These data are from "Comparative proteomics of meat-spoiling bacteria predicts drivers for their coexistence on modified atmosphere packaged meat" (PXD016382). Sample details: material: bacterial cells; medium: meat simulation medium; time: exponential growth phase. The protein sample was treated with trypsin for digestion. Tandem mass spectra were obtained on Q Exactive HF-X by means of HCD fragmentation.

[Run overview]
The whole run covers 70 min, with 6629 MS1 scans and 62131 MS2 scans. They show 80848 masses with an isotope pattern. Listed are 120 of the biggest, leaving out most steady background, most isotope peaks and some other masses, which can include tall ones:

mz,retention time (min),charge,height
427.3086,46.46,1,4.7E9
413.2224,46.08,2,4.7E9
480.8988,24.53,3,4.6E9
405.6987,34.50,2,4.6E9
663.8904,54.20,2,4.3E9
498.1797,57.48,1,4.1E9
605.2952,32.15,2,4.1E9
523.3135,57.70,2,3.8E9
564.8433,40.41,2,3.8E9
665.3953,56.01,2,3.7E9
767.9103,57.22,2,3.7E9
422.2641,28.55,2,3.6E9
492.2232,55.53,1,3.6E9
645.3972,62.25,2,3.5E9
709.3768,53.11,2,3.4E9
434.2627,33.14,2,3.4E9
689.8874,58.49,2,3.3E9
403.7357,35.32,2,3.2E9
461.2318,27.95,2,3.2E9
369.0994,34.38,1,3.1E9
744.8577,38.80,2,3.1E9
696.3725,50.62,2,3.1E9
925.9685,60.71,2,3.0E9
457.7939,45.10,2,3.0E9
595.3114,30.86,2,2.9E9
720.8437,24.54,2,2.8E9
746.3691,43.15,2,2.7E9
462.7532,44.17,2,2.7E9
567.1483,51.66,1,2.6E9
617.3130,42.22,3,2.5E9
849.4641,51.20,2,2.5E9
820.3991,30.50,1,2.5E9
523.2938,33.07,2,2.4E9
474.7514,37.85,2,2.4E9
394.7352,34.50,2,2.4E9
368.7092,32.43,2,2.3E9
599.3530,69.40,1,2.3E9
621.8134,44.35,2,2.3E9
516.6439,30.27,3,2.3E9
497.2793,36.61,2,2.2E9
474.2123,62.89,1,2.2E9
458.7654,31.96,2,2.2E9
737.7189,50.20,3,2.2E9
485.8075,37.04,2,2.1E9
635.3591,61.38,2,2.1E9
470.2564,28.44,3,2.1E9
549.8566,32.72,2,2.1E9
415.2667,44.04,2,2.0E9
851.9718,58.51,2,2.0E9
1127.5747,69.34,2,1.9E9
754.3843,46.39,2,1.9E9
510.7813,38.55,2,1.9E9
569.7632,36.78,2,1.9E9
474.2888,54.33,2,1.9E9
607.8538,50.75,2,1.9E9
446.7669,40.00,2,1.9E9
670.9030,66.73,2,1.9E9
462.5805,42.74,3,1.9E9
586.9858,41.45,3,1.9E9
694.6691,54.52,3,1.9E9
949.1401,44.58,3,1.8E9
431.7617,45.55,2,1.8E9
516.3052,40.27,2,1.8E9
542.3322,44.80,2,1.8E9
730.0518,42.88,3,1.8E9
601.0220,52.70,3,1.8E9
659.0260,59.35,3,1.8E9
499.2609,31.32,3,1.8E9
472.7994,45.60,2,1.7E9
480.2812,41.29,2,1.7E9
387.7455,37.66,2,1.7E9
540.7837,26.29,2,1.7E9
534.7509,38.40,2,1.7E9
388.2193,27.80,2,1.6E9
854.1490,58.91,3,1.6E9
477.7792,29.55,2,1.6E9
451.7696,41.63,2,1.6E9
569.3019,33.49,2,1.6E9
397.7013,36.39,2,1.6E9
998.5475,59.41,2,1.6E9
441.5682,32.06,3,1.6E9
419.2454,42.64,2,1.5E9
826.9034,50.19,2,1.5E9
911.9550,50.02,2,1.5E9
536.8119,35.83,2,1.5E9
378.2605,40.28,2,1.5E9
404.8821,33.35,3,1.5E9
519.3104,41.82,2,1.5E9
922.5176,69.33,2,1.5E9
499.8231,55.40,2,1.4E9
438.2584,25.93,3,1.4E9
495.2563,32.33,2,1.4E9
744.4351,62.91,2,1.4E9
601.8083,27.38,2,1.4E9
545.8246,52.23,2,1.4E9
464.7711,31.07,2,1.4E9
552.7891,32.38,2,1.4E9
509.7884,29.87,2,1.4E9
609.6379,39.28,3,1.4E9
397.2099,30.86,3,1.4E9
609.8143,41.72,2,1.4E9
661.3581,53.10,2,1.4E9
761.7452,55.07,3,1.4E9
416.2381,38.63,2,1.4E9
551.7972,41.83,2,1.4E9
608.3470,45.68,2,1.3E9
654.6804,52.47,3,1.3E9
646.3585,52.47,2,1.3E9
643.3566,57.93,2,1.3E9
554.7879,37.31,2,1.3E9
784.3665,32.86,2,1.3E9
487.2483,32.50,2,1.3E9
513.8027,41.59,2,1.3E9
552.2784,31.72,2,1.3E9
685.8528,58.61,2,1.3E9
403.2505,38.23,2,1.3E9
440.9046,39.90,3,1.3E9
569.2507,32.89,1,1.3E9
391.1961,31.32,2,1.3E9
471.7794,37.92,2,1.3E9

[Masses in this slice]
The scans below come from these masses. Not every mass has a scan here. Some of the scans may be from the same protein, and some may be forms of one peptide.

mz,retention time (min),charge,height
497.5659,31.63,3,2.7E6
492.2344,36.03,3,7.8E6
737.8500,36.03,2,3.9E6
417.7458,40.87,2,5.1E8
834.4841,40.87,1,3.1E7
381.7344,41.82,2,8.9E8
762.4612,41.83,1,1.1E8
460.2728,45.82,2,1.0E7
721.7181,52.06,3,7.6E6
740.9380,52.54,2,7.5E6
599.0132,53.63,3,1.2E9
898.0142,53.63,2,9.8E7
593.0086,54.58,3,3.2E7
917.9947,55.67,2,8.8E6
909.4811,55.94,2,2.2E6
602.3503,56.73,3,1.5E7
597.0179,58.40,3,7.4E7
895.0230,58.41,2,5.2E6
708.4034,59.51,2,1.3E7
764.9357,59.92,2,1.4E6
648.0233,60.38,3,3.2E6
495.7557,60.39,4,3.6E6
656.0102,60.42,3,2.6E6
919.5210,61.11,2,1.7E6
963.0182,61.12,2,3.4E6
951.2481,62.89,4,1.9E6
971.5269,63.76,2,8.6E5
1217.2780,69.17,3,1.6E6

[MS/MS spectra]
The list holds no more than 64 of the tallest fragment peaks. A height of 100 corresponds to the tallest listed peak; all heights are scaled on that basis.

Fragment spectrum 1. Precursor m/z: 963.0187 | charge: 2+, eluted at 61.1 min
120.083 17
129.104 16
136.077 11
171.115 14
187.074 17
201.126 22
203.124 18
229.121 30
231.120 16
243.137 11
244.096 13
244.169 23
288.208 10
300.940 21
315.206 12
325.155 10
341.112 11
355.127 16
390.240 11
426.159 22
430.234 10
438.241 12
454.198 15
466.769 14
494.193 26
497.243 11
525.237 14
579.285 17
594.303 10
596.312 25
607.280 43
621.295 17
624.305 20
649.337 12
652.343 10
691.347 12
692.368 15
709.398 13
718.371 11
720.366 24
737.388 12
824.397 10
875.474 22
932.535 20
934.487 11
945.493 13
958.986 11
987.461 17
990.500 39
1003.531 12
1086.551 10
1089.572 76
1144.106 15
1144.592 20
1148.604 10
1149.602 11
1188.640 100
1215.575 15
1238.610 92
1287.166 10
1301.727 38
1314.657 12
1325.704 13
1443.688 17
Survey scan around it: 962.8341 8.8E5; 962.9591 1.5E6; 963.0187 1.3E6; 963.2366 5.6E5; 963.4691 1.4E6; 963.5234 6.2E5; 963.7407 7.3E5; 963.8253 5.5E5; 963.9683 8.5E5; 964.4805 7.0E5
Leading candidate: VAEN(-17.03)NLIVVDALNFDAPK
Conf.: 0.40
Other possibilities: VAENN(-17.03)LIVVDALNFDAPK 0.35; anything else 0.25
Peak identities under the best match: 120.083 -> imm F, 129.104 -> y1-18, 171.115 -> b2, 244.169 -> y2, 315.206 -> y3, 325.155 -> int. N(-17.03)NL, 341.112 -> int. EN(-17.03)N, 430.234 -> y4, 438.241 -> int. N(-17.03)NLI, 454.198 -> int. EN(-17.03)NL, 494.193 -> b5-17, 596.312 -> a6, 607.280 -> b6-17, 624.305 -> b6, 691.347 -> y6, 709.398 -> a7, 720.366 -> b7-17, 737.388 -> b7, 875.474 -> y8, 990.500 -> y9, 1089.572 -> y10, 1188.640 -> y11, 1301.727 -> y12

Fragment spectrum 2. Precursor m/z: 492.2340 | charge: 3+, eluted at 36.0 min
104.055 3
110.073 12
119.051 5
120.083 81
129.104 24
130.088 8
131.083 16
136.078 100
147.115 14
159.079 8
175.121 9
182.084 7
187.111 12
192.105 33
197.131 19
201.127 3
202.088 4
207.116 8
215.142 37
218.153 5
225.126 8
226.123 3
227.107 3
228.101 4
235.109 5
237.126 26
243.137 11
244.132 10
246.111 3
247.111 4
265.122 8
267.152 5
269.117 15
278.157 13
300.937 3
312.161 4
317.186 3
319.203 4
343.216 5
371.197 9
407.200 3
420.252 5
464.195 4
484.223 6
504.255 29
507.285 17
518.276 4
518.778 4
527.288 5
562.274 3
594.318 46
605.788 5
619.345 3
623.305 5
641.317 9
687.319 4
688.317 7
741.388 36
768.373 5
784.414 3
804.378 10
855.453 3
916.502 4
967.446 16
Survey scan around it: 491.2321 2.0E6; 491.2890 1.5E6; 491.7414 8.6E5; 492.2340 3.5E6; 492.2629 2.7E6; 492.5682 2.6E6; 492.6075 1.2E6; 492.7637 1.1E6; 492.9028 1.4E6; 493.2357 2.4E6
Leading candidate: YTSGVYYHPEMK
Conf.: 0.99
Peak identities: 104.055 -> imm M, 110.073 -> imm H, 129.104 -> y1-18, 130.088 -> y1-17, 136.078 -> imm Y, 147.115 -> y1, 226.123 -> int. SGV-18, 228.101 -> int. TSG-18, 237.126 -> a2, 244.132 -> int. SGV, 246.111 -> int. TSG, 247.111 -> b2-18, 265.122 -> b2, 278.157 -> y2, 407.200 -> y3, 464.195 -> int. YYH, 484.223 -> y7^2+, 504.255 -> y4, 562.274 -> y9^2+, 605.788 -> y10^2+, 623.305 -> y5-18, 641.317 -> y5, 804.378 -> y6, 967.446 -> y7
Looks chimeric with: ELFSSTTAK/2 at m/z 492.26, with 218.153 -> y2, 243.137 -> b2, 319.203 -> y3, 420.252 -> y4, 507.285 -> y5, 594.318 -> y6, 741.388 -> y7

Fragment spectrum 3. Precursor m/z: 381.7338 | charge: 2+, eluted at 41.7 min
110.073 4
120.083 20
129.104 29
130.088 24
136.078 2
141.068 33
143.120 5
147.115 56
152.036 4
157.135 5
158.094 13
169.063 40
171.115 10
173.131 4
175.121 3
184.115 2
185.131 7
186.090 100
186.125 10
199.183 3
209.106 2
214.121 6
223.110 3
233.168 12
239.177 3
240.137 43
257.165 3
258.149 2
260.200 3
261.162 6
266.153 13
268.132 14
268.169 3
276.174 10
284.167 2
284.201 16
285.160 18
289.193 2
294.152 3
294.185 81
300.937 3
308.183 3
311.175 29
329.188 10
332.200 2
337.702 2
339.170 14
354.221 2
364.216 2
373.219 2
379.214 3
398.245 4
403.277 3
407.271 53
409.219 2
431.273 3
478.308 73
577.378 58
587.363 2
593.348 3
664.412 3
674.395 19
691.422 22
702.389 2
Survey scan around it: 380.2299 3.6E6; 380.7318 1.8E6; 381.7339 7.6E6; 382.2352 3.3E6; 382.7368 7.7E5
Leading candidate: ANVALFK
Conf.: 0.99
Peak identities: 120.083 -> imm F, 129.104 -> y1-18, 130.088 -> y1-17, 143.120 -> int. VA-28, 147.115 -> y1, 157.135 -> int. AL-28, 158.094 -> a2, 169.063 -> b2-17, 171.115 -> int. VA, 185.131 -> int. AL, 186.090 -> b2, 186.125 -> int. NV-28, 214.121 -> int. NV, 233.168 -> int. LF-28, 257.165 -> a3, 261.162 -> int. LF, 268.132 -> b3-17, 276.174 -> y2-18, 284.201 -> int. VAL, 285.160 -> b3, 289.193 -> y5^2+, 294.185 -> y2, 332.200 -> int. ALF, 337.702 -> y6-17^2+, 339.170 -> b4-17, 373.219 -> precursor-17^2+, 398.245 -> int. NVAL, 407.271 -> y3, 431.273 -> int. VALF, 478.308 -> y4, 577.378 -> y5, 674.395 -> y6-17, 691.422 -> y6

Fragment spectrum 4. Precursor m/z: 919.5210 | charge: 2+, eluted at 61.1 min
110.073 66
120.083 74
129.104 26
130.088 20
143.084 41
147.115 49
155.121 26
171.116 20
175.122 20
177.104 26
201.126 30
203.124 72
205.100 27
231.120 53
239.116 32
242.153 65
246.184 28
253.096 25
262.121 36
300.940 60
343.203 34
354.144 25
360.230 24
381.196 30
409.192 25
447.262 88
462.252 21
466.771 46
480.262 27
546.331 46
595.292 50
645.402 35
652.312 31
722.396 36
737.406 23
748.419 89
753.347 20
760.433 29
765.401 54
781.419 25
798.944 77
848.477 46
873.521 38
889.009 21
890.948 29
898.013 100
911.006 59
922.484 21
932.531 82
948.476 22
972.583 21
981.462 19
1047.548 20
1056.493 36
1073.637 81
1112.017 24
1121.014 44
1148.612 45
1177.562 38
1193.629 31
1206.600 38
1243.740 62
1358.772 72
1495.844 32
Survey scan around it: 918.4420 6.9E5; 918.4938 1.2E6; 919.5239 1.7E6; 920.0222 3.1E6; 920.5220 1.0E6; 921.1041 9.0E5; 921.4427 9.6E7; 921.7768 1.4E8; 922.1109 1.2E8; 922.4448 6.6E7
Leading candidate: (+43.01)-VVTHDGITVLDVVSNVK
Conf.: 0.90
Peak identities: 110.073 -> imm H, 129.104 -> y1-18, 130.088 -> y1-17, 143.084 -> b1, 147.115 -> y1, 171.116 -> int. GI, 201.126 -> int. VT, 239.116 -> int. TH, 242.153 -> b2, 246.184 -> y2, 253.096 -> int. HD, 343.203 -> b3, 354.144 -> int. THD, 360.230 -> y3, 447.262 -> y4, 462.252 -> b4-18, 480.262 -> b4, 546.331 -> y5, 595.292 -> b5, 645.402 -> y6, 652.312 -> b6, 737.406 -> a7, 748.419 -> y14^2+, 760.433 -> y7, 765.401 -> b7, 798.944 -> y15^2+, 848.477 -> y16^2+, 873.521 -> y8, 911.006 -> precursor-17^2+, 972.583 -> y9, 1073.637 -> y10, 1193.629 -> b11, 1243.740 -> y12, 1358.772 -> y13, 1495.844 -> y14

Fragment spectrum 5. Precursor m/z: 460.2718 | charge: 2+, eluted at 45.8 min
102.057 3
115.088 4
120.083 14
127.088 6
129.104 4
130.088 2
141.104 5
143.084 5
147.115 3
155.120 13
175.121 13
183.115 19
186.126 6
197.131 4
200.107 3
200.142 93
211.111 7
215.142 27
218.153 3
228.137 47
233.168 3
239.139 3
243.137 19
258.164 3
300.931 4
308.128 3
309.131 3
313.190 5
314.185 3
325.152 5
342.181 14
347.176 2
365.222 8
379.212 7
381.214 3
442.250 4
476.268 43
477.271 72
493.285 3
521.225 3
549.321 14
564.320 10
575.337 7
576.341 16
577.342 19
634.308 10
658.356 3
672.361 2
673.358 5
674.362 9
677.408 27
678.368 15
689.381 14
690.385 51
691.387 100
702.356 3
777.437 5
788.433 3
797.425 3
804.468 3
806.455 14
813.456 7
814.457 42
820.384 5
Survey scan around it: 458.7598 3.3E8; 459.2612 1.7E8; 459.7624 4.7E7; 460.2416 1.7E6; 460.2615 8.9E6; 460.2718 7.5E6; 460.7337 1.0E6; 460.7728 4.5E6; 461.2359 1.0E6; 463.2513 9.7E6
Leading candidate: IELAQFAK
Conf.: 0.99
Peak identities: 102.057 -> imm E, 120.083 -> imm F, 129.104 -> y1-18, 130.088 -> y1-17, 147.115 -> y1, 200.142 -> y2-18, 215.142 -> a2, 218.153 -> y2, 243.137 -> b2, 365.222 -> y3, 493.285 -> y4, 564.320 -> y5, 677.408 -> y6, 788.433 -> y7-18, 806.455 -> y7

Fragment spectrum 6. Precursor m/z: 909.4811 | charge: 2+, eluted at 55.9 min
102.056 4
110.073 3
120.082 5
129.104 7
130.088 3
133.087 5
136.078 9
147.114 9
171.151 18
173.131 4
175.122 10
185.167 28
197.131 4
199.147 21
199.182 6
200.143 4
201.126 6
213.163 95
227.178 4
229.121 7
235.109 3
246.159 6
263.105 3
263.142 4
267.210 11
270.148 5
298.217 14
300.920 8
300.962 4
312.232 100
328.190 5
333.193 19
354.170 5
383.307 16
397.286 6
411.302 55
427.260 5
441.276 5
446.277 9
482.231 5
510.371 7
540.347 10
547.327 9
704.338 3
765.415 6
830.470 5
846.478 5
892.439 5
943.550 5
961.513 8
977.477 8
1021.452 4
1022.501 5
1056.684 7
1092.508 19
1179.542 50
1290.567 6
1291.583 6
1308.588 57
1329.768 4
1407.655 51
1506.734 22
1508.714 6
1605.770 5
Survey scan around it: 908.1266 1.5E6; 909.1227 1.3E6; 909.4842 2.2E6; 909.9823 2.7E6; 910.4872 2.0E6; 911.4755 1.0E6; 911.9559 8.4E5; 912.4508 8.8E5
Leading candidate: VLVVVESDN(-17.03)DFATLSAR
Conf.: 0.70
Other possibilities: anything else 0.30
Peak identities: 102.056 -> imm E, 120.082 -> imm F, 171.151 -> int. VV-28, 173.131 -> int. LS-28, 175.122 -> y1, 185.167 -> a2, 199.147 -> int. VV, 201.126 -> int. LS, 213.163 -> b2, 229.121 -> int. VE, 235.109 -> int. DF-28, 246.159 -> y2, 263.105 -> int. DF, 298.217 -> int. VVV, 312.232 -> b3, 328.190 -> int. VVE, 333.193 -> y3, 383.307 -> a4, 411.302 -> b4, 427.260 -> int. VVVE, 446.277 -> y4, 510.371 -> b5, 547.327 -> y5, 704.338 -> y13^2+, 977.477 -> y9, 1092.508 -> y10, 1179.542 -> y11, 1290.567 -> y12-18, 1308.588 -> y12, 1407.655 -> y13, 1506.734 -> y14

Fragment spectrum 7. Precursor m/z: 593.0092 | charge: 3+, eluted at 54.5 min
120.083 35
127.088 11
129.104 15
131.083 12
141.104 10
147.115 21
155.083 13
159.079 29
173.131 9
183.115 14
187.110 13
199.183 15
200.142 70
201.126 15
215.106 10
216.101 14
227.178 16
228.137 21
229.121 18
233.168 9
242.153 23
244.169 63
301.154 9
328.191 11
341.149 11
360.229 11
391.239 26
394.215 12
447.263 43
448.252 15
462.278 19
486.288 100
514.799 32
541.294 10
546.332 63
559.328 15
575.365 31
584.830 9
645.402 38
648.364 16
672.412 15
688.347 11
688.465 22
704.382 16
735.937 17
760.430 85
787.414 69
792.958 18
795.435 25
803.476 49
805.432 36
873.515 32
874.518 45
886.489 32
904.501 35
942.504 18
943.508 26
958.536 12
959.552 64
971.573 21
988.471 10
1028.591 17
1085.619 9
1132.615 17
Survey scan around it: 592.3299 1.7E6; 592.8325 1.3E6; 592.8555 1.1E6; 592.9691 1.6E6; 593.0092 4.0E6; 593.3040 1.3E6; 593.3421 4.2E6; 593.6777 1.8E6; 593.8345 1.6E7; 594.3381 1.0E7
Leading candidate: VVTHD(-18.01)GITVLDVVSNVK
Conf.: 0.45
Other possibilities: VVT(-18.01)HDGITVLDVVSNVK 0.35; anything else 0.20
Peak identities under the best match: 129.104 -> y1-18, 147.115 -> y1, 301.154 -> int. VSN, 328.191 -> int. VLD, 360.229 -> y3, 394.215 -> b8-18^2+, 447.263 -> y4, 546.332 -> y5, 645.402 -> y6, 704.382 -> b7, 760.430 -> y7, 787.414 -> b8-18, 805.432 -> b8, 873.515 -> y8, 886.489 -> b9-18, 904.501 -> b9, 1132.615 -> b11

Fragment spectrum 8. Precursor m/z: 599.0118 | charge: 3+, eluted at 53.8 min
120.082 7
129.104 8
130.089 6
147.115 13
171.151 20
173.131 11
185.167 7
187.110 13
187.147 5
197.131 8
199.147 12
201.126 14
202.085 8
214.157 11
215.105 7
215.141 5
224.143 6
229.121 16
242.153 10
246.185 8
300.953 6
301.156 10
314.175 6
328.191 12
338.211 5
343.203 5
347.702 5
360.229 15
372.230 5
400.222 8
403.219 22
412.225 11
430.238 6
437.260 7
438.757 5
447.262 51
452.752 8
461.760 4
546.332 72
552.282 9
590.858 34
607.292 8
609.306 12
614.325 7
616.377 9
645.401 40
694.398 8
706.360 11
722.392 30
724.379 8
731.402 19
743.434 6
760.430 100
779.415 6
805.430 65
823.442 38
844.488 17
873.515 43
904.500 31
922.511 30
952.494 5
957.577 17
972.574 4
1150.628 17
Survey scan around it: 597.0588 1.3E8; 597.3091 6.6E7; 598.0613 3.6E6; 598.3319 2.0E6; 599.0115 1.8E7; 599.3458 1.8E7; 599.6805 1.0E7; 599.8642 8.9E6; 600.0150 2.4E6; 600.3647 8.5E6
Relative to scan 4, the neutral mass is about 43.01 Da lighter. The peaks in common include scan 4's y1, y2, y3, y4, y5, y6, y7 and y8. Shifted by that mass: scan 4's b5 to 552.282, b6 to 609.306, b7 to 722.392, b11 to 1150.628.
Leading candidate: VVTHDGITVLDVVSNVK
Conf.: 0.99
Peak identities: 129.104 -> y1-18, 130.089 -> y1-17, 147.115 -> y1, 171.151 -> a2, 173.131 -> int. VT-28, 187.110 -> int. VS, 187.147 -> int. IT-28, 197.131 -> int. IT-18, 199.147 -> b2, 201.126 -> int. VT, 202.085 -> int. SN, 215.105 -> int. DV, 215.141 -> int. IT, 229.121 -> int. LD, 246.185 -> y2, 301.156 -> int. VSN, 314.175 -> int. DVV, 328.191 -> int. VLD, 343.203 -> y3-17, 360.229 -> y3, 400.222 -> int. VVSN, 403.219 -> b8-18^2+, 412.225 -> b8^2+, 430.238 -> y4-17, 437.260 -> y8^2+, 447.262 -> y4, 452.752 -> b9-18^2+, 461.760 -> b9^2+, 546.332 -> y5, 552.282 -> b5, 609.306 -> b6, 645.401 -> y6, 694.398 -> a7, 722.392 -> b7, 760.430 -> y7, 805.430 -> b8-18, 823.442 -> b8, 873.515 -> y8, 904.500 -> b9-18, 922.511 -> b9, 1150.628 -> b11

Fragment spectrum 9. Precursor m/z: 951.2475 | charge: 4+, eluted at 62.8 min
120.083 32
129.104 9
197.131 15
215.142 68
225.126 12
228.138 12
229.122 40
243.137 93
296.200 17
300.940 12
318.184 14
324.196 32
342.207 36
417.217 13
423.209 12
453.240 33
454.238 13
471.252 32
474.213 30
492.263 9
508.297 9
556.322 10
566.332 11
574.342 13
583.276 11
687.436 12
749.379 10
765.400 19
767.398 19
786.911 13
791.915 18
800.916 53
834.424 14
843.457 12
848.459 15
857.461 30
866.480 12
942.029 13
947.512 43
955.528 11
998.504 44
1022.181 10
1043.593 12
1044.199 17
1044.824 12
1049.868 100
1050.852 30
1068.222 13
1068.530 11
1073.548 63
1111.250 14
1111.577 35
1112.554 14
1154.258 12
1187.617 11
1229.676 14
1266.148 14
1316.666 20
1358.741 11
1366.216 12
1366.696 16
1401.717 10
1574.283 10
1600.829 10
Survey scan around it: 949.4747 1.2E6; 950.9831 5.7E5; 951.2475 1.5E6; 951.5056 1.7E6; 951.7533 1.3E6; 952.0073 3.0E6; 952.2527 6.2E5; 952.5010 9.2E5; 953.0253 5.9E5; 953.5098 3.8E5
Leading candidate: ELVEIAPTFAVTGNHDLNSGHLQEWENILTAAGVR
Conf.: 0.90
Peak identities: 120.083 -> imm F, 215.142 -> a2, 225.126 -> b2-18, 228.138 -> int. LN, 229.122 -> int. VE, 243.137 -> b2, 318.184 -> int. FAV, 324.196 -> b3-18, 342.207 -> b3, 417.217 -> int. APTF, 453.240 -> b4-18, 471.252 -> b4, 556.322 -> y6-18, 566.332 -> b5-18, 574.342 -> y6, 791.915 -> y14-17^2+, 1043.593 -> y10, 1049.868 -> y29^3+, 1073.548 -> y30^3+, 1111.250 -> y31^3+, 1111.577 -> y31^3+ iso1, 1154.258 -> y32^3+, 1229.676 -> y11, 1266.148 -> y23^2+, 1316.666 -> y24^2+, 1358.741 -> y12, 1366.216 -> y25^2+, 1401.717 -> y26^2+, 1574.283 -> y29^2+, 1600.829 -> y30-18^2+

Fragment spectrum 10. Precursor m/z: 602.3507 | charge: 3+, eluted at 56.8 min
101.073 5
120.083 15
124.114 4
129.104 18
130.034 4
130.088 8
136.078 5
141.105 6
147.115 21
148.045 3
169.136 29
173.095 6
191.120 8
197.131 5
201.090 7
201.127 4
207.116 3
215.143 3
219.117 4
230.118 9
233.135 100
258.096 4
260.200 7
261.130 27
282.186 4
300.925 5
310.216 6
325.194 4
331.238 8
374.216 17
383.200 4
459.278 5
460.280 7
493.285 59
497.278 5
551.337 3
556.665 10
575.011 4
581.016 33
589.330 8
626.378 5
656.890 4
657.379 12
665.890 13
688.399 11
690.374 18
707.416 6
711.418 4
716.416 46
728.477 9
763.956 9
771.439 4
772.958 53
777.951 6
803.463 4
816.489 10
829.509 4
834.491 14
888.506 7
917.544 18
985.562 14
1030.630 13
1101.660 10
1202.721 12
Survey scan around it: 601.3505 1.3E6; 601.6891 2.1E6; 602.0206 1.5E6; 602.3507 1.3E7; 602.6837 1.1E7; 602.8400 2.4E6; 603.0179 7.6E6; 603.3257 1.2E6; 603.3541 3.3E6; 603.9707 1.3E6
Leading candidate: M(+15.99)ILTQTALTKVEEALK
Conf.: 0.99
Peak identities: 101.073 -> imm Q, 129.104 -> y1-18, 130.088 -> y1-17, 147.115 -> y1, 173.095 -> int. TA, 197.131 -> b2-64, 201.090 -> int. EA, 215.143 -> int. LT, 230.118 -> int. TQ, 233.135 -> a2, 260.200 -> y2, 261.130 -> b2, 310.216 -> b3-64, 331.238 -> y3, 374.216 -> b3, 459.278 -> y8^2+, 460.280 -> y4, 551.337 -> y10^2+, 581.016 -> precursor-64^3+, 589.330 -> y5, 656.890 -> y12-18^2+, 657.379 -> y12-17^2+, 665.890 -> y12^2+, 688.399 -> y6, 707.416 -> y13-18^2+, 711.418 -> b7-64, 716.416 -> y13^2+, 763.956 -> y14-18^2+, 772.958 -> y14^2+, 816.489 -> y7, 829.509 -> y15^2+, 888.506 -> b8, 917.544 -> y8, 1030.630 -> y9, 1101.660 -> y10, 1202.721 -> y11

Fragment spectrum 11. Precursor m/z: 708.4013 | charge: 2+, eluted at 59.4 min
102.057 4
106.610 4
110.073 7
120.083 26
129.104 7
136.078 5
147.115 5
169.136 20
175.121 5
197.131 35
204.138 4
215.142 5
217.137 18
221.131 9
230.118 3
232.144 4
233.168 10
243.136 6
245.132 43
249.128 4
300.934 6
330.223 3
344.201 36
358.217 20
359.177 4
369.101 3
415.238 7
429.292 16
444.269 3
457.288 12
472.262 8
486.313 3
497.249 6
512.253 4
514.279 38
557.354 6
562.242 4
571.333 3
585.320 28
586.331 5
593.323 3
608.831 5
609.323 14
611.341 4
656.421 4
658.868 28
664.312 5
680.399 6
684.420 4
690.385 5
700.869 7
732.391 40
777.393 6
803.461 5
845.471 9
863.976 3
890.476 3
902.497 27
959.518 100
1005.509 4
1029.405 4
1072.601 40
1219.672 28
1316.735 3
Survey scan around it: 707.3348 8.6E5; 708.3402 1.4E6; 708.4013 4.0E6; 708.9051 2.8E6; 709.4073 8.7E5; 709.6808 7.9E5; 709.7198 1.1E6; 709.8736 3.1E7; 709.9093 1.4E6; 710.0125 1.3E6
Leading candidate: VPFIGGLFAPGQGR
Conf.: 0.99
Peak identities: 120.083 -> imm F, 169.136 -> a2, 175.121 -> y1, 197.131 -> b2, 217.137 -> int. PF-28, 232.144 -> y2, 245.132 -> int. PF, 344.201 -> b3, 358.217 -> int. PFI, 415.238 -> int. PFIG, 429.292 -> a4, 457.288 -> b4, 472.262 -> int. PFIGG, 497.249 -> y5-17, 514.279 -> y5, 571.333 -> b6, 585.320 -> y6, 656.421 -> a7, 658.868 -> y13^2+, 684.420 -> b7, 732.391 -> y7, 845.471 -> y8, 902.497 -> y9, 959.518 -> y10, 1072.601 -> y11, 1219.672 -> y12, 1316.735 -> y13

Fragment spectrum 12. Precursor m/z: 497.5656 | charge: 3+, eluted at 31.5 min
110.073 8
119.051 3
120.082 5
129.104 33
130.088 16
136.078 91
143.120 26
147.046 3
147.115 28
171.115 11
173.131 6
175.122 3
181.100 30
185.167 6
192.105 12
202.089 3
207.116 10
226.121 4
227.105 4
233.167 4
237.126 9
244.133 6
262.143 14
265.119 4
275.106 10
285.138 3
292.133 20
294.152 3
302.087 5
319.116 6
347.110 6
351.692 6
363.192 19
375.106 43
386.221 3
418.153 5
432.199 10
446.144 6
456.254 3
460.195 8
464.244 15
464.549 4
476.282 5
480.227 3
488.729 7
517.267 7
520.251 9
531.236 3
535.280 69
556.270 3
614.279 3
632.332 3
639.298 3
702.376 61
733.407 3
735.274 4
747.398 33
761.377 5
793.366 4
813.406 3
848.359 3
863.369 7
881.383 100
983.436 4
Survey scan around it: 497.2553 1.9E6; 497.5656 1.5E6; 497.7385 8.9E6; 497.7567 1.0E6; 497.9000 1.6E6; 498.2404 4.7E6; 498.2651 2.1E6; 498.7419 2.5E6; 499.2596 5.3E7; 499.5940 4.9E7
Relative to scan 2, the neutral mass is about 15.99 Da heavier. The peaks in common include scan 2's b2 and y1. Shifted by that mass: scan 2's y2 to 294.152, y4 to 520.251, y7 to 983.436.
Leading candidate: YTSGVYYHPEM(+15.99)K
Conf.: 0.90
Peak identities: 110.073 -> imm H, 129.104 -> y1-18, 130.088 -> y1-17, 136.078 -> imm Y, 147.115 -> y1, 226.121 -> int. SGV-18, 237.126 -> a2, 244.133 -> int. SGV, 265.119 -> b2, 294.152 -> y2, 456.254 -> y4-64, 520.251 -> y4, 639.298 -> y5-18, 983.436 -> y7

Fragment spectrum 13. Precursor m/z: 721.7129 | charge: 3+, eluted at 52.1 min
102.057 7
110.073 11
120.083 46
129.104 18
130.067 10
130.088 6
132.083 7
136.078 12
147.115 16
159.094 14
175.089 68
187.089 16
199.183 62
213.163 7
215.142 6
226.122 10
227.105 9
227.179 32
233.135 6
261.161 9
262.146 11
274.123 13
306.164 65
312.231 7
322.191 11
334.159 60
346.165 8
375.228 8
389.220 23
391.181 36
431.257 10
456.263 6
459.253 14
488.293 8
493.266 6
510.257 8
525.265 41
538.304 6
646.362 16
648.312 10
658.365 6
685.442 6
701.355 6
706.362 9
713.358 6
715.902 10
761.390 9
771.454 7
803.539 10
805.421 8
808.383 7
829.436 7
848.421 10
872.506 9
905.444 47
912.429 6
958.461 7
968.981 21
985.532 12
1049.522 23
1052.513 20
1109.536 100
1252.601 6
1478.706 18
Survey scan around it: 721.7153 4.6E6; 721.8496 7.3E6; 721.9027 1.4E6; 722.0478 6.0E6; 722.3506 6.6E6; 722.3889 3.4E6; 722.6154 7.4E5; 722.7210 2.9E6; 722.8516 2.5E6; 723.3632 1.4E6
Leading candidate: LLLAHHPEFFEQYYLDK
Conf.: 0.99
Peak identities: 102.057 -> imm E, 110.073 -> imm H, 120.083 -> imm F, 129.104 -> y1-18, 130.088 -> y1-17, 136.078 -> imm Y, 147.115 -> y1, 199.183 -> a2, 227.179 -> b2, 262.146 -> y2, 322.191 -> int. LAH, 346.165 -> int. AHH, 375.228 -> y3, 456.263 -> b8^2+, 459.253 -> int. LAHH, 701.355 -> y5, 808.383 -> y12^2+, 912.429 -> y14^2+, 958.461 -> y7, 968.981 -> y15^2+, 1252.601 -> y9, 1478.706 -> y11
Looks chimeric with: FWGFGSDGTVGANK/2 at m/z 721.85, with 261.161 -> y2, 334.159 -> b2, 389.220 -> y4, 391.181 -> b3, 646.362 -> y7, 761.390 -> y8, 848.421 -> y9, 905.444 -> y10, 1052.513 -> y11, 1109.536 -> y12

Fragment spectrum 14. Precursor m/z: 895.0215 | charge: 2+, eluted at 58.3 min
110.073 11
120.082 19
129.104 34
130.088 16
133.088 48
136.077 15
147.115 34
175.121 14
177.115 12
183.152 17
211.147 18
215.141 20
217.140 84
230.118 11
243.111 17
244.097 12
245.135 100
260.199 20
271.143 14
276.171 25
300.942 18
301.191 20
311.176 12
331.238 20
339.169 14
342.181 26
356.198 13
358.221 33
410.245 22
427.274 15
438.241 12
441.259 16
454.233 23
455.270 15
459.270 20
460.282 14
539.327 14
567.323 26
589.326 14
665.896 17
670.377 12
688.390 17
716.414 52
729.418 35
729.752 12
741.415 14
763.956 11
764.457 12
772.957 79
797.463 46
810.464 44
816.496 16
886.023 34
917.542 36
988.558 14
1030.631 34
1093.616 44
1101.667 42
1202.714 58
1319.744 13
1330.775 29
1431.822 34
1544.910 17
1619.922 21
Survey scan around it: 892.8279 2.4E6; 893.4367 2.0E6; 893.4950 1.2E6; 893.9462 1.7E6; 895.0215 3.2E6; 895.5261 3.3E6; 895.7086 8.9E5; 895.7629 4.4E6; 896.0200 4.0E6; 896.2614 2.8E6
Against scan 10, the neutral mass is about 16.00 Da lighter. Recurring here: that scan's y7, y8, y9, y10, y11, y12^2+, y13^2+ and y14^2+. Moved by the same mass: scan 10's b2 to 245.135, b3 to 358.221.
Leading candidate: MILTQTALTKVEEALK
Conf.: 0.99
Peak identities: 129.104 -> y1-18, 130.088 -> y1-17, 147.115 -> y1, 215.141 -> int. LT, 217.140 -> a2, 230.118 -> int. TQ, 245.135 -> b2, 260.199 -> y2, 331.238 -> y3, 358.221 -> b3, 441.259 -> b4-18, 459.270 -> b4, 460.282 -> y4, 589.326 -> y5, 665.896 -> y12^2+, 688.390 -> y6, 716.414 -> y13^2+, 763.956 -> y14-18^2+, 764.457 -> y14-18^2+ iso1, 772.957 -> y14^2+, 816.496 -> y7, 886.023 -> precursor-18^2+, 917.542 -> y8, 1030.631 -> y9, 1101.667 -> y10, 1202.714 -> y11, 1330.775 -> y12, 1431.822 -> y13, 1544.910 -> y14

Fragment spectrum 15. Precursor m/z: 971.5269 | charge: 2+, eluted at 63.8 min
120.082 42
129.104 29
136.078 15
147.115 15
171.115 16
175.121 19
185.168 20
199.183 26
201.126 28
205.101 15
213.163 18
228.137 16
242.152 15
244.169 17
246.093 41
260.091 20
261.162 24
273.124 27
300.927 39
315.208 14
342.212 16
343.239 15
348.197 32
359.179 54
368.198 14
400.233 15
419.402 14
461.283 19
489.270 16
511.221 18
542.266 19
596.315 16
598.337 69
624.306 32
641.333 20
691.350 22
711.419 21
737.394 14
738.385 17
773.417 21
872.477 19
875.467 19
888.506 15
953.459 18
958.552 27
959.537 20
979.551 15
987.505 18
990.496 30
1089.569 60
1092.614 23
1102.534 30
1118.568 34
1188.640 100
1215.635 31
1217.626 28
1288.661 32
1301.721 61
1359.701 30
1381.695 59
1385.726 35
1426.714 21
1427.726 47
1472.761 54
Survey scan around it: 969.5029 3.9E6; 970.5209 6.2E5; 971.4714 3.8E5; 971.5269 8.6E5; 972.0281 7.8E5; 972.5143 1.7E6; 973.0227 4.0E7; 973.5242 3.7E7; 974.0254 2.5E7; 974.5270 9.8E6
Leading candidate: VAENNLIVVDALNFDAPK
Conf.: 0.90
Peak identities: 120.082 -> imm F, 129.104 -> y1-18, 147.115 -> y1, 171.115 -> b2, 244.169 -> y2, 315.208 -> y3, 511.221 -> b5-17, 624.306 -> b6-17, 641.333 -> b6, 691.350 -> y6, 737.394 -> b7-17, 875.467 -> y8, 990.496 -> y9, 1089.569 -> y10, 1188.640 -> y11, 1301.721 -> y12

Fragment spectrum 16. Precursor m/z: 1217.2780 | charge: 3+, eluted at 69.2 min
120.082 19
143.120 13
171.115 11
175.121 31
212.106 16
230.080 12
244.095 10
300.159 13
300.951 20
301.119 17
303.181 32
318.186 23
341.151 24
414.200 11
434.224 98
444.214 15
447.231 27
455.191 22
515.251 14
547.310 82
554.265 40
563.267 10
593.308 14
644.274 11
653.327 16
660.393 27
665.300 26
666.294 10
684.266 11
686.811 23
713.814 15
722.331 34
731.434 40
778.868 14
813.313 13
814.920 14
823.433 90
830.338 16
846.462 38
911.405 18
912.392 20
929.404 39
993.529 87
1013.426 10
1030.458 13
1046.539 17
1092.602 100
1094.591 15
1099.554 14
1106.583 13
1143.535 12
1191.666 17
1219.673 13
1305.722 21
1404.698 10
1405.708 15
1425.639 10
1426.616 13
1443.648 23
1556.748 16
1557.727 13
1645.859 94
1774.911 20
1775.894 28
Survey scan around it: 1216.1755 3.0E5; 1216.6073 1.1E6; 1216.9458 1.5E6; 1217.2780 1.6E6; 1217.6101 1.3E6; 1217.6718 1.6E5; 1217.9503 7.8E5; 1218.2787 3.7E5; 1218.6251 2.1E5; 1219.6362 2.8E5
Leading candidate: QDGTQNGEVTLNDAIFGIEPNENVVFDAIIMQR via the M+2 peak
Conf.: 0.99
Peak identities: 120.082 -> imm F, 143.120 -> int. GI-28, 171.115 -> int. GI, 175.121 -> y1, 212.106 -> int. PN, 230.080 -> int. ND, 244.095 -> b2, 300.159 -> int. DAI, 301.119 -> b3, 303.181 -> y2, 318.186 -> int. IFG, 341.151 -> int. EPN, 434.224 -> y3, 444.214 -> int. TLND, 447.231 -> int. DAIF, 547.310 -> y4, 554.265 -> int. PNENV, 644.274 -> b6, 660.393 -> y5, 684.266 -> b7-17, 731.434 -> y6, 813.313 -> b8-17, 814.920 -> y14-17^2+, 823.433 -> y14^2+, 830.338 -> b8, 846.462 -> y7, 911.405 -> b9-18, 912.392 -> b9-17, 929.404 -> b9, 993.529 -> y8, 1013.426 -> b10-17, 1030.458 -> b10, 1046.539 -> y18^2+, 1092.602 -> y9, 1143.535 -> b11, 1191.666 -> y10, 1305.722 -> y11, 1425.639 -> b14-18, 1426.616 -> b14-17, 1443.648 -> b14, 1556.748 -> b15, 1645.859 -> y14, 1774.911 -> y15

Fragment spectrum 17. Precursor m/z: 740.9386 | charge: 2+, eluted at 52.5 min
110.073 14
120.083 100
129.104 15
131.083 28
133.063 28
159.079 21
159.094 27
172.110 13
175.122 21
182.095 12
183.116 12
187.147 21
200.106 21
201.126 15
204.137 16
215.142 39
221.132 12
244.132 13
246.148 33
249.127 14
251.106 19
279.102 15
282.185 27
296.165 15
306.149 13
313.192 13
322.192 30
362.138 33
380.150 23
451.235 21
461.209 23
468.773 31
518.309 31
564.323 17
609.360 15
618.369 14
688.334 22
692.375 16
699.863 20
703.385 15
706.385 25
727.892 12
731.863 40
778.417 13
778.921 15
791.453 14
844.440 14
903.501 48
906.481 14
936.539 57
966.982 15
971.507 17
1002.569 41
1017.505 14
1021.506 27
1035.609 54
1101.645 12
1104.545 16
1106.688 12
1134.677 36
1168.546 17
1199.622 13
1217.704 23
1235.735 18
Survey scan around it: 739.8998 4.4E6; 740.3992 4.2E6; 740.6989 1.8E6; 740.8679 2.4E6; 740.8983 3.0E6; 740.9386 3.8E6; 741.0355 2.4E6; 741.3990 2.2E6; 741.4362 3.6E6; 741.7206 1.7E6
Leading candidate: INNRPELVVVTLN
Conf.: 0.90
Peak identities: 133.063 -> y1, 246.148 -> y2, 468.773 -> b8^2+, 518.309 -> b9^2+, 609.360 -> b11-18^2+, 618.369 -> b11^2+, 936.539 -> b8, 1035.609 -> b9, 1106.688 -> a10, 1134.677 -> b10, 1235.735 -> b11
Looks chimeric with: QAIM(+15.99)DDNLLEFR/2 at m/z 740.87, with 175.122 -> y1, 200.106 -> b2, 313.192 -> b3, 322.192 -> y2, 451.235 -> y3, 564.323 -> y4, 791.453 -> y6, 906.481 -> y7, 1021.506 -> y8, 1168.546 -> y9

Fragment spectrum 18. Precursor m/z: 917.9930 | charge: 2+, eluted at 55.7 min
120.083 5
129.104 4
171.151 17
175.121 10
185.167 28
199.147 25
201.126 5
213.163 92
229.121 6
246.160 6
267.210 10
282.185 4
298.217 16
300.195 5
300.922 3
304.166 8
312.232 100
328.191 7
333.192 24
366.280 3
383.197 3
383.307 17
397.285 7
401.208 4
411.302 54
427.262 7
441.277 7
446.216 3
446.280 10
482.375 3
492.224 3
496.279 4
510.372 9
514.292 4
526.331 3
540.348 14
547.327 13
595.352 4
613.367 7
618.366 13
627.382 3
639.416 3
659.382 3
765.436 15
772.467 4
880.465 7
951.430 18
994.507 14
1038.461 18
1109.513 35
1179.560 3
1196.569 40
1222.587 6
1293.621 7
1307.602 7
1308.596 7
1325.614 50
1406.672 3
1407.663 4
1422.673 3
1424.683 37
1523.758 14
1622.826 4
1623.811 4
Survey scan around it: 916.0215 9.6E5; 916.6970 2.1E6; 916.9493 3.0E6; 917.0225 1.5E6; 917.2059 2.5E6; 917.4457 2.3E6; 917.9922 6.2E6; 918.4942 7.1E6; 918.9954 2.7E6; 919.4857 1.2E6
Leading candidate: VLVVVESDNDFATLSAR
Conf.: 0.99
Peak identities: 120.083 -> imm F, 171.151 -> int. VV-28, 175.121 -> y1, 185.167 -> a2, 199.147 -> int. VV, 201.126 -> int. LS, 213.163 -> b2, 229.121 -> int. VE, 246.160 -> y2, 298.217 -> int. VVV, 312.232 -> b3, 328.191 -> int. VVE, 333.192 -> y3, 383.307 -> a4, 411.302 -> b4, 427.262 -> int. VVVE, 446.280 -> y4, 482.375 -> a5, 510.372 -> b5, 547.327 -> y5, 618.366 -> y6, 639.416 -> b6, 765.436 -> y7, 880.465 -> y8, 994.507 -> y9, 1196.569 -> y11, 1307.602 -> y12-18, 1308.596 -> y12-17, 1325.614 -> y12, 1406.672 -> y13-18, 1407.663 -> y13-17, 1424.683 -> y13, 1523.758 -> y14, 1622.826 -> y15
Looks chimeric with: VLSLEAIASPSNSFDER/2 at m/z 917.98, with 300.195 -> b3, 304.166 -> y2, 613.367 -> b6, 951.430 -> y8, 1038.461 -> y9, 1222.587 -> y11, 1293.621 -> y12, 1422.673 -> y13

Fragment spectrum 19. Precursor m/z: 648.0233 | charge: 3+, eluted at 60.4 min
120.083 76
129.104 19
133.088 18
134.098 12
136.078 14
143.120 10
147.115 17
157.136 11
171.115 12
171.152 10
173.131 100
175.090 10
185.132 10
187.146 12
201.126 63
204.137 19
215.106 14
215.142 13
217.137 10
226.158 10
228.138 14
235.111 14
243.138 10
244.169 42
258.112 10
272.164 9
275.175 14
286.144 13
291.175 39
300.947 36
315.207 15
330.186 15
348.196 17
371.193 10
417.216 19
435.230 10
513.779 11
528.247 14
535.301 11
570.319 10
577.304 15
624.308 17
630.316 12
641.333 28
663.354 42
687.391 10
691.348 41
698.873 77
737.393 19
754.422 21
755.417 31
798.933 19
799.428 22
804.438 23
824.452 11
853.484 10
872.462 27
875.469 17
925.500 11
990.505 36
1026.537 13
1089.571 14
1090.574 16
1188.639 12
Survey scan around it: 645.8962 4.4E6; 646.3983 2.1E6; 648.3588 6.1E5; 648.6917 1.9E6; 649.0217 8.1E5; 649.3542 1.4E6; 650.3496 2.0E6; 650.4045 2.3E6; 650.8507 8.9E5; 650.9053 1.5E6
The same neutral mass as scan 15, in a different charge state, but 3 min earlier. Shared peaks include scan 15's y1, y2, y3, y6, y8, y9, y10 and y11.
Leading candidate: VAENNLIVVDALNFDAPK
Conf.: 0.99
Peak identities: 120.083 -> imm F, 129.104 -> y1-18, 143.120 -> a2, 147.115 -> y1, 171.115 -> b2, 226.158 -> y2-18, 244.169 -> y2, 272.164 -> a3, 286.144 -> int. VDA, 315.207 -> y3, 528.247 -> b5, 577.304 -> y5, 624.308 -> b6-17, 641.333 -> b6, 691.348 -> y6, 737.393 -> b7-17, 754.422 -> b7, 804.438 -> y7, 853.484 -> b8, 875.469 -> y8, 990.505 -> y9, 1089.571 -> y10, 1090.574 -> y10 iso1, 1188.639 -> y11
Looks chimeric with: SIFSIAGEITTHAQAAAAGK/3 at m/z 648.69, with 201.126 -> b2, 204.137 -> y2, 275.175 -> y3, 348.196 -> b3, 435.230 -> b4, 687.391 -> y8, 824.452 -> y9, 925.500 -> y10

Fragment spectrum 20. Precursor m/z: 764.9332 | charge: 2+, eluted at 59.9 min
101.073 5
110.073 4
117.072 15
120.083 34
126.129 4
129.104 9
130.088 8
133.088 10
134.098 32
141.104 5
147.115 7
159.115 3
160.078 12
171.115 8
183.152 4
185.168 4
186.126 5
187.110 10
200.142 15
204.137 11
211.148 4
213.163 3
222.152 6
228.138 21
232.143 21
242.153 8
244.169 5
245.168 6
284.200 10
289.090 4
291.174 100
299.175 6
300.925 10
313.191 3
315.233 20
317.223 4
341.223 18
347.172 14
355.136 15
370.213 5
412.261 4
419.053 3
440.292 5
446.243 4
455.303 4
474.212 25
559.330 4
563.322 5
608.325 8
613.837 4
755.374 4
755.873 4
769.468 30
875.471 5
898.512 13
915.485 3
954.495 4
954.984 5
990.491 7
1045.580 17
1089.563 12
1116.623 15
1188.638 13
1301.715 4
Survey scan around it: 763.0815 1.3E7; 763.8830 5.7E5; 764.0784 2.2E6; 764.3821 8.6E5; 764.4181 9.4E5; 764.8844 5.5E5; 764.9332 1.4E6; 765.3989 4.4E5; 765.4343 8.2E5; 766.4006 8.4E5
Compared with scan 15, the neutral mass is about 413.19 Da lighter. The peaks in common include that scan's y1, y2, y8, y9, y10, y11 and y12.
Leading candidate: NLIVVDALNFDAPK
Conf.: 0.99
Peak identities: 120.083 -> imm F, 129.104 -> y1-18, 130.088 -> y1-17, 147.115 -> y1, 200.142 -> a2, 228.138 -> b2, 244.169 -> y2, 299.175 -> int. ALN, 341.223 -> b3, 440.292 -> b4, 446.243 -> int. ALNF, 875.471 -> y8, 990.491 -> y9, 1089.563 -> y10, 1188.638 -> y11, 1301.715 -> y12

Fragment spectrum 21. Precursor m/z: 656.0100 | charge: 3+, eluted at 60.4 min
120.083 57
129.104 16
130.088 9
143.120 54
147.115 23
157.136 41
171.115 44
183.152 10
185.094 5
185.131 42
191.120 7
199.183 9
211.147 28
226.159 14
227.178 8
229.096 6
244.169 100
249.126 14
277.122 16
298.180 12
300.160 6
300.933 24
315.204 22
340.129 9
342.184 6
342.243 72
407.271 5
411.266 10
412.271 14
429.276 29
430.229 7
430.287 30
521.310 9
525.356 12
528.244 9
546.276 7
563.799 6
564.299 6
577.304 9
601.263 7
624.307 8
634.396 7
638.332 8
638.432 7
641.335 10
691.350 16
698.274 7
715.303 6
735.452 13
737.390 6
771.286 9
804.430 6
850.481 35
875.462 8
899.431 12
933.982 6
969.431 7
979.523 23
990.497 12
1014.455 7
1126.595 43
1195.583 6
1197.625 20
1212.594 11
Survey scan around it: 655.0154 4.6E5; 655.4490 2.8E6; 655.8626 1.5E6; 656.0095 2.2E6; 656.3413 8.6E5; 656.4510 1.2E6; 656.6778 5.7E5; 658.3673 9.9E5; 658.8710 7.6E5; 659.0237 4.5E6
Compared with scan 19, this peptide measures about 23.96 Da heavier. Shared peaks include that scan's b6, y1, y2, y3, y5, y6, y7 and y8. Moved by the same mass: that scan's y9 to 1014.455, y11 to 1212.594.
Leading candidate: VAENNLIVVDALNFDAPK with an aluminium ion in place of three protons (+23.958 Da); the site is not settled
Conf.: 0.90
Peak identities: 120.083 -> imm F, 129.104 -> y1-18, 130.088 -> y1-17, 143.120 -> a2, 147.115 -> y1, 171.115 -> b2, 226.159 -> y2-18, 244.169 -> y2, 298.180 -> y3-17, 300.160 -> b3, 315.204 -> y3, 430.229 -> y4, 528.244 -> b5, 577.304 -> y5, 624.307 -> b6-17, 641.335 -> b6, 691.350 -> y6, 737.390 -> b7-17, 804.430 -> y7, 875.462 -> y8, 933.982 -> y17^2+, 1014.455 -> y9, 1195.583 -> y11-17, 1212.594 -> y11

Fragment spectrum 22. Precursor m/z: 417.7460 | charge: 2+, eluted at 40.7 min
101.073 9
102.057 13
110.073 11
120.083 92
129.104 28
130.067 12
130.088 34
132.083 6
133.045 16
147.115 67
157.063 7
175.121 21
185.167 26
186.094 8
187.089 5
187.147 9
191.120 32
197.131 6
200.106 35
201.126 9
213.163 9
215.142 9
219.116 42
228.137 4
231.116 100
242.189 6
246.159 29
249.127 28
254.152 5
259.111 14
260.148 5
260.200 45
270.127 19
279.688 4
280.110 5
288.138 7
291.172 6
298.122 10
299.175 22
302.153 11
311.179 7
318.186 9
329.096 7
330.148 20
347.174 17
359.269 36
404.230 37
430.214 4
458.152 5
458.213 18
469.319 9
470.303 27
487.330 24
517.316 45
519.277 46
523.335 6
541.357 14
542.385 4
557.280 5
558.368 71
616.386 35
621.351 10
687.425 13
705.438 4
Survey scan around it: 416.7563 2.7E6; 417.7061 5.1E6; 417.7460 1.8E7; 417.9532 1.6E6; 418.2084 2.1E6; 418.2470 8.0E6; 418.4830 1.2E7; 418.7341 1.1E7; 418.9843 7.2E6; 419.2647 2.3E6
Leading candidate: EFAQVLK
Conf.: 0.99
Peak identities: 101.073 -> imm Q, 102.057 -> a1, 120.083 -> imm F, 129.104 -> y1-18, 130.088 -> y1-17, 147.115 -> y1, 242.189 -> y2-18, 249.127 -> a2, 259.111 -> b2-18, 260.200 -> y2, 279.688 -> y5^2+, 299.175 -> int. AQV, 330.148 -> b3-18, 347.174 -> int. FAQ, 359.269 -> y3, 458.213 -> b4-18, 469.319 -> y4-18, 470.303 -> y4-17, 487.330 -> y4, 557.280 -> b5-18, 558.368 -> y5, 705.438 -> y6
Looks chimeric with: FAVIGTAR/2 at m/z 417.75, with 175.121 -> y1, 219.116 -> b2, 246.159 -> y2, 318.186 -> b3, 404.230 -> y4, 517.316 -> y5, 616.386 -> y6, 687.425 -> y7

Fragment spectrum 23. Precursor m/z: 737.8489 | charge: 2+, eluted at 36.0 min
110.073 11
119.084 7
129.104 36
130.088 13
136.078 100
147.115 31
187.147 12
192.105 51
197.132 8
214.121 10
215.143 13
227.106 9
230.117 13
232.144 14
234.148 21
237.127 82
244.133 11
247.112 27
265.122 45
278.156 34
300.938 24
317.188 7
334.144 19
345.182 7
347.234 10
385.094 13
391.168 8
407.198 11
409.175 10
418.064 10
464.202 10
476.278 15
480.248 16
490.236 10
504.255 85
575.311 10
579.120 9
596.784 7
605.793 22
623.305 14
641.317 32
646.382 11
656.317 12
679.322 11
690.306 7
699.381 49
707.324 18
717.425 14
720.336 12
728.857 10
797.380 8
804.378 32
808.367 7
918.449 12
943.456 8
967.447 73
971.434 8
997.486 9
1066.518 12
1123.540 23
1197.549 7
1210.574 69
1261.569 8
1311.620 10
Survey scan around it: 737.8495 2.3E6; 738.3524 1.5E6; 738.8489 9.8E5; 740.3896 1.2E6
The same neutral mass as scan 2, at another charge and at about the same time. The peaks in common include scan 2's y1, y2, y3, y4, y5, y6, y7 and y10^2+.
Leading candidate: YTSGVYYHPEMK
Conf.: 0.99
Peak identities: 110.073 -> imm H, 129.104 -> y1-18, 130.088 -> y1-17, 136.078 -> imm Y, 147.115 -> y1, 227.106 -> int. PE, 237.127 -> a2, 244.133 -> int. SGV, 247.112 -> b2-18, 265.122 -> b2, 278.156 -> y2, 334.144 -> b3-18, 345.182 -> int. TSGV, 391.168 -> b4-18, 407.198 -> y3, 409.175 -> b4, 464.202 -> int. YYH, 490.236 -> b5-18, 504.255 -> y4, 596.784 -> y10-18^2+, 605.793 -> y10^2+, 623.305 -> y5-18, 641.317 -> y5, 656.317 -> y11^2+, 804.378 -> y6, 967.447 -> y7, 971.434 -> b8, 1066.518 -> y8, 1123.540 -> y9, 1210.574 -> y10, 1311.620 -> y11

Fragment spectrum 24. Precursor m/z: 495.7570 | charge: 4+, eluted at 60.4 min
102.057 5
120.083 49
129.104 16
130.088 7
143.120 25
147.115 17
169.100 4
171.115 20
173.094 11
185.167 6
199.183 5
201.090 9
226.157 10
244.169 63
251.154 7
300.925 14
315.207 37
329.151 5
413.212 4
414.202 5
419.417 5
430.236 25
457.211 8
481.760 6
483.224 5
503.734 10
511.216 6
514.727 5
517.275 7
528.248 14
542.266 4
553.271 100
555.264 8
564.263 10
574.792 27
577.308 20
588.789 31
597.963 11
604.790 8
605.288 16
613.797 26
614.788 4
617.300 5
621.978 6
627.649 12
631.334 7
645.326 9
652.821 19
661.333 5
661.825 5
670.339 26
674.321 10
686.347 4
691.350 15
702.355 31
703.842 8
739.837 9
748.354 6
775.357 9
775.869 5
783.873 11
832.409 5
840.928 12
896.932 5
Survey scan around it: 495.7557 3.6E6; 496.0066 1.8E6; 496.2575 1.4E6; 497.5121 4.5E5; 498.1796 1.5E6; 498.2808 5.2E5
Compared with scan 19, this peptide measures about 37.95 Da heavier. Recurring here: that scan's b2, b5, y1, y2, y3, y5 and y6.
Leading candidate: VAENNLIVVDALNFDAPK and a calcium ion in place of two protons (+37.947 Da), position not fixed by the fragments
Conf.: 0.90
Peak identities: 102.057 -> imm E, 120.083 -> imm F, 129.104 -> y1-18, 130.088 -> y1-17, 143.120 -> a2, 147.115 -> y1, 169.100 -> int. AP, 171.115 -> b2, 173.094 -> int. AE-28, 201.090 -> int. AE, 226.157 -> y2-18, 244.169 -> y2, 315.207 -> y3, 413.212 -> y4-17, 414.202 -> b4, 430.236 -> y4, 511.216 -> b5-17, 514.727 -> y9^2+, 528.248 -> b5, 564.263 -> y10^2+, 577.308 -> y5, 604.790 -> y11-18^2+, 605.288 -> y11-17^2+, 613.797 -> y11^2+, 661.333 -> y12-18^2+, 661.825 -> y12-17^2+, 670.339 -> y12^2+, 674.321 -> y6-17, 691.350 -> y6, 832.409 -> y15-17^2+, 840.928 -> y15^2+, 896.932 -> y16-17^2+

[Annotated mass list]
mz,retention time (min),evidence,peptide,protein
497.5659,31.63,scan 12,YTSGVYYHPEM(+15.99)K,Metallophosphoesterase (A0AAW9JPU3)
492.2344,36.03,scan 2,YTSGVYYHPEMK,Metallophosphoesterase (A0AAW9JPU3)
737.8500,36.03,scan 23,YTSGVYYHPEMK,Metallophosphoesterase (A0AAW9JPU3)
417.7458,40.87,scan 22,EFAQVLK,rplD
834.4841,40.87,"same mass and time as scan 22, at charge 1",EFAQVLK,rplD
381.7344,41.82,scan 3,ANVALFK,rplD
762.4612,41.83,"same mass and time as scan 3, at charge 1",ANVALFK,rplD
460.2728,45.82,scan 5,IELAQFAK,Metallophosphoesterase (A0AAW9JPU3)
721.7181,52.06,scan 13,LLLAHHPEFFEQYYLDK,Metallophosphoesterase (A0AAW9JPU3)
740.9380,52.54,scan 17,INNRPELVVVTLN,Metallophosphoesterase (A0AAW9JPU3)
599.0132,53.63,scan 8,VVTHDGITVLDVVSNVK,rplD
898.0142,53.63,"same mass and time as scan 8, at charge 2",VVTHDGITVLDVVSNVK,rplD
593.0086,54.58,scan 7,VVTHD(-18.01)GITVLDVVSNVK (only a guess),"rplD, if the peptide is right"
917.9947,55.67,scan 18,VLVVVESDNDFATLSAR,rplD
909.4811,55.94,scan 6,VLVVVESDN(-17.03)DFATLSAR (uncertain),"rplD, if the peptide is right"
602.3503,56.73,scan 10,M(+15.99)ILTQTALTKVEEALK,rplD
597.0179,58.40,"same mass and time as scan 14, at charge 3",MILTQTALTKVEEALK,rplD
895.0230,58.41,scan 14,MILTQTALTKVEEALK,rplD
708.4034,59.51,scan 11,VPFIGGLFAPGQGR,Metallophosphoesterase (A0AAW9JPU3)
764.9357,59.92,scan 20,NLIVVDALNFDAPK,rplD
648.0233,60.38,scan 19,VAENNLIVVDALNFDAPK,rplD
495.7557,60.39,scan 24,VAENNLIVVDALNFDAPK + a calcium ion in place of two protons (+37.947 Da) (site open),rplD
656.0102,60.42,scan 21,VAENNLIVVDALNFDAPK with an aluminium ion in place of three protons (+23.958 Da); the site is not settled,rplD
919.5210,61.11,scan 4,(+43.01)-VVTHDGITVLDVVSNVK,rplD
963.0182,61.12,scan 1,VAEN(-17.03)NLIVVDALNFDAPK (only a guess),"rplD, if the peptide is right"
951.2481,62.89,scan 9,ELVEIAPTFAVTGNHDLNSGHLQEWENILTAAGVR,Metallophosphoesterase (A0AAW9JPU3)
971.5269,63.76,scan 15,VAENNLIVVDALNFDAPK,rplD
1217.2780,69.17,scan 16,QDGTQNGEVTLNDAIFGIEPNENVVFDAIIMQR via the M+2 peak,rplD

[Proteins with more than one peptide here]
- Scans 2, 5, 9, 11, 12, 13, 17 and 23: 6 peptides of Metallophosphoesterase (RAK27_08345, A0AAW9JPU3). These scans cover residues 94-136, 186-202, 221-234, 238-249 and 268-280 of its 280 residues.
- Scans 3, 4, 8, 10, 14, 15, 16, 18, 19, 20, 21, 22 and 24: 8 peptides of Large ribosomal subunit protein uL4 (rplD, A0AAW9JW07). These scans cover residues 2-41, 118-135, 138-144, 152-168 and 175-207 of its 207 residues. Scans 1, 6 and 7 may belong here too.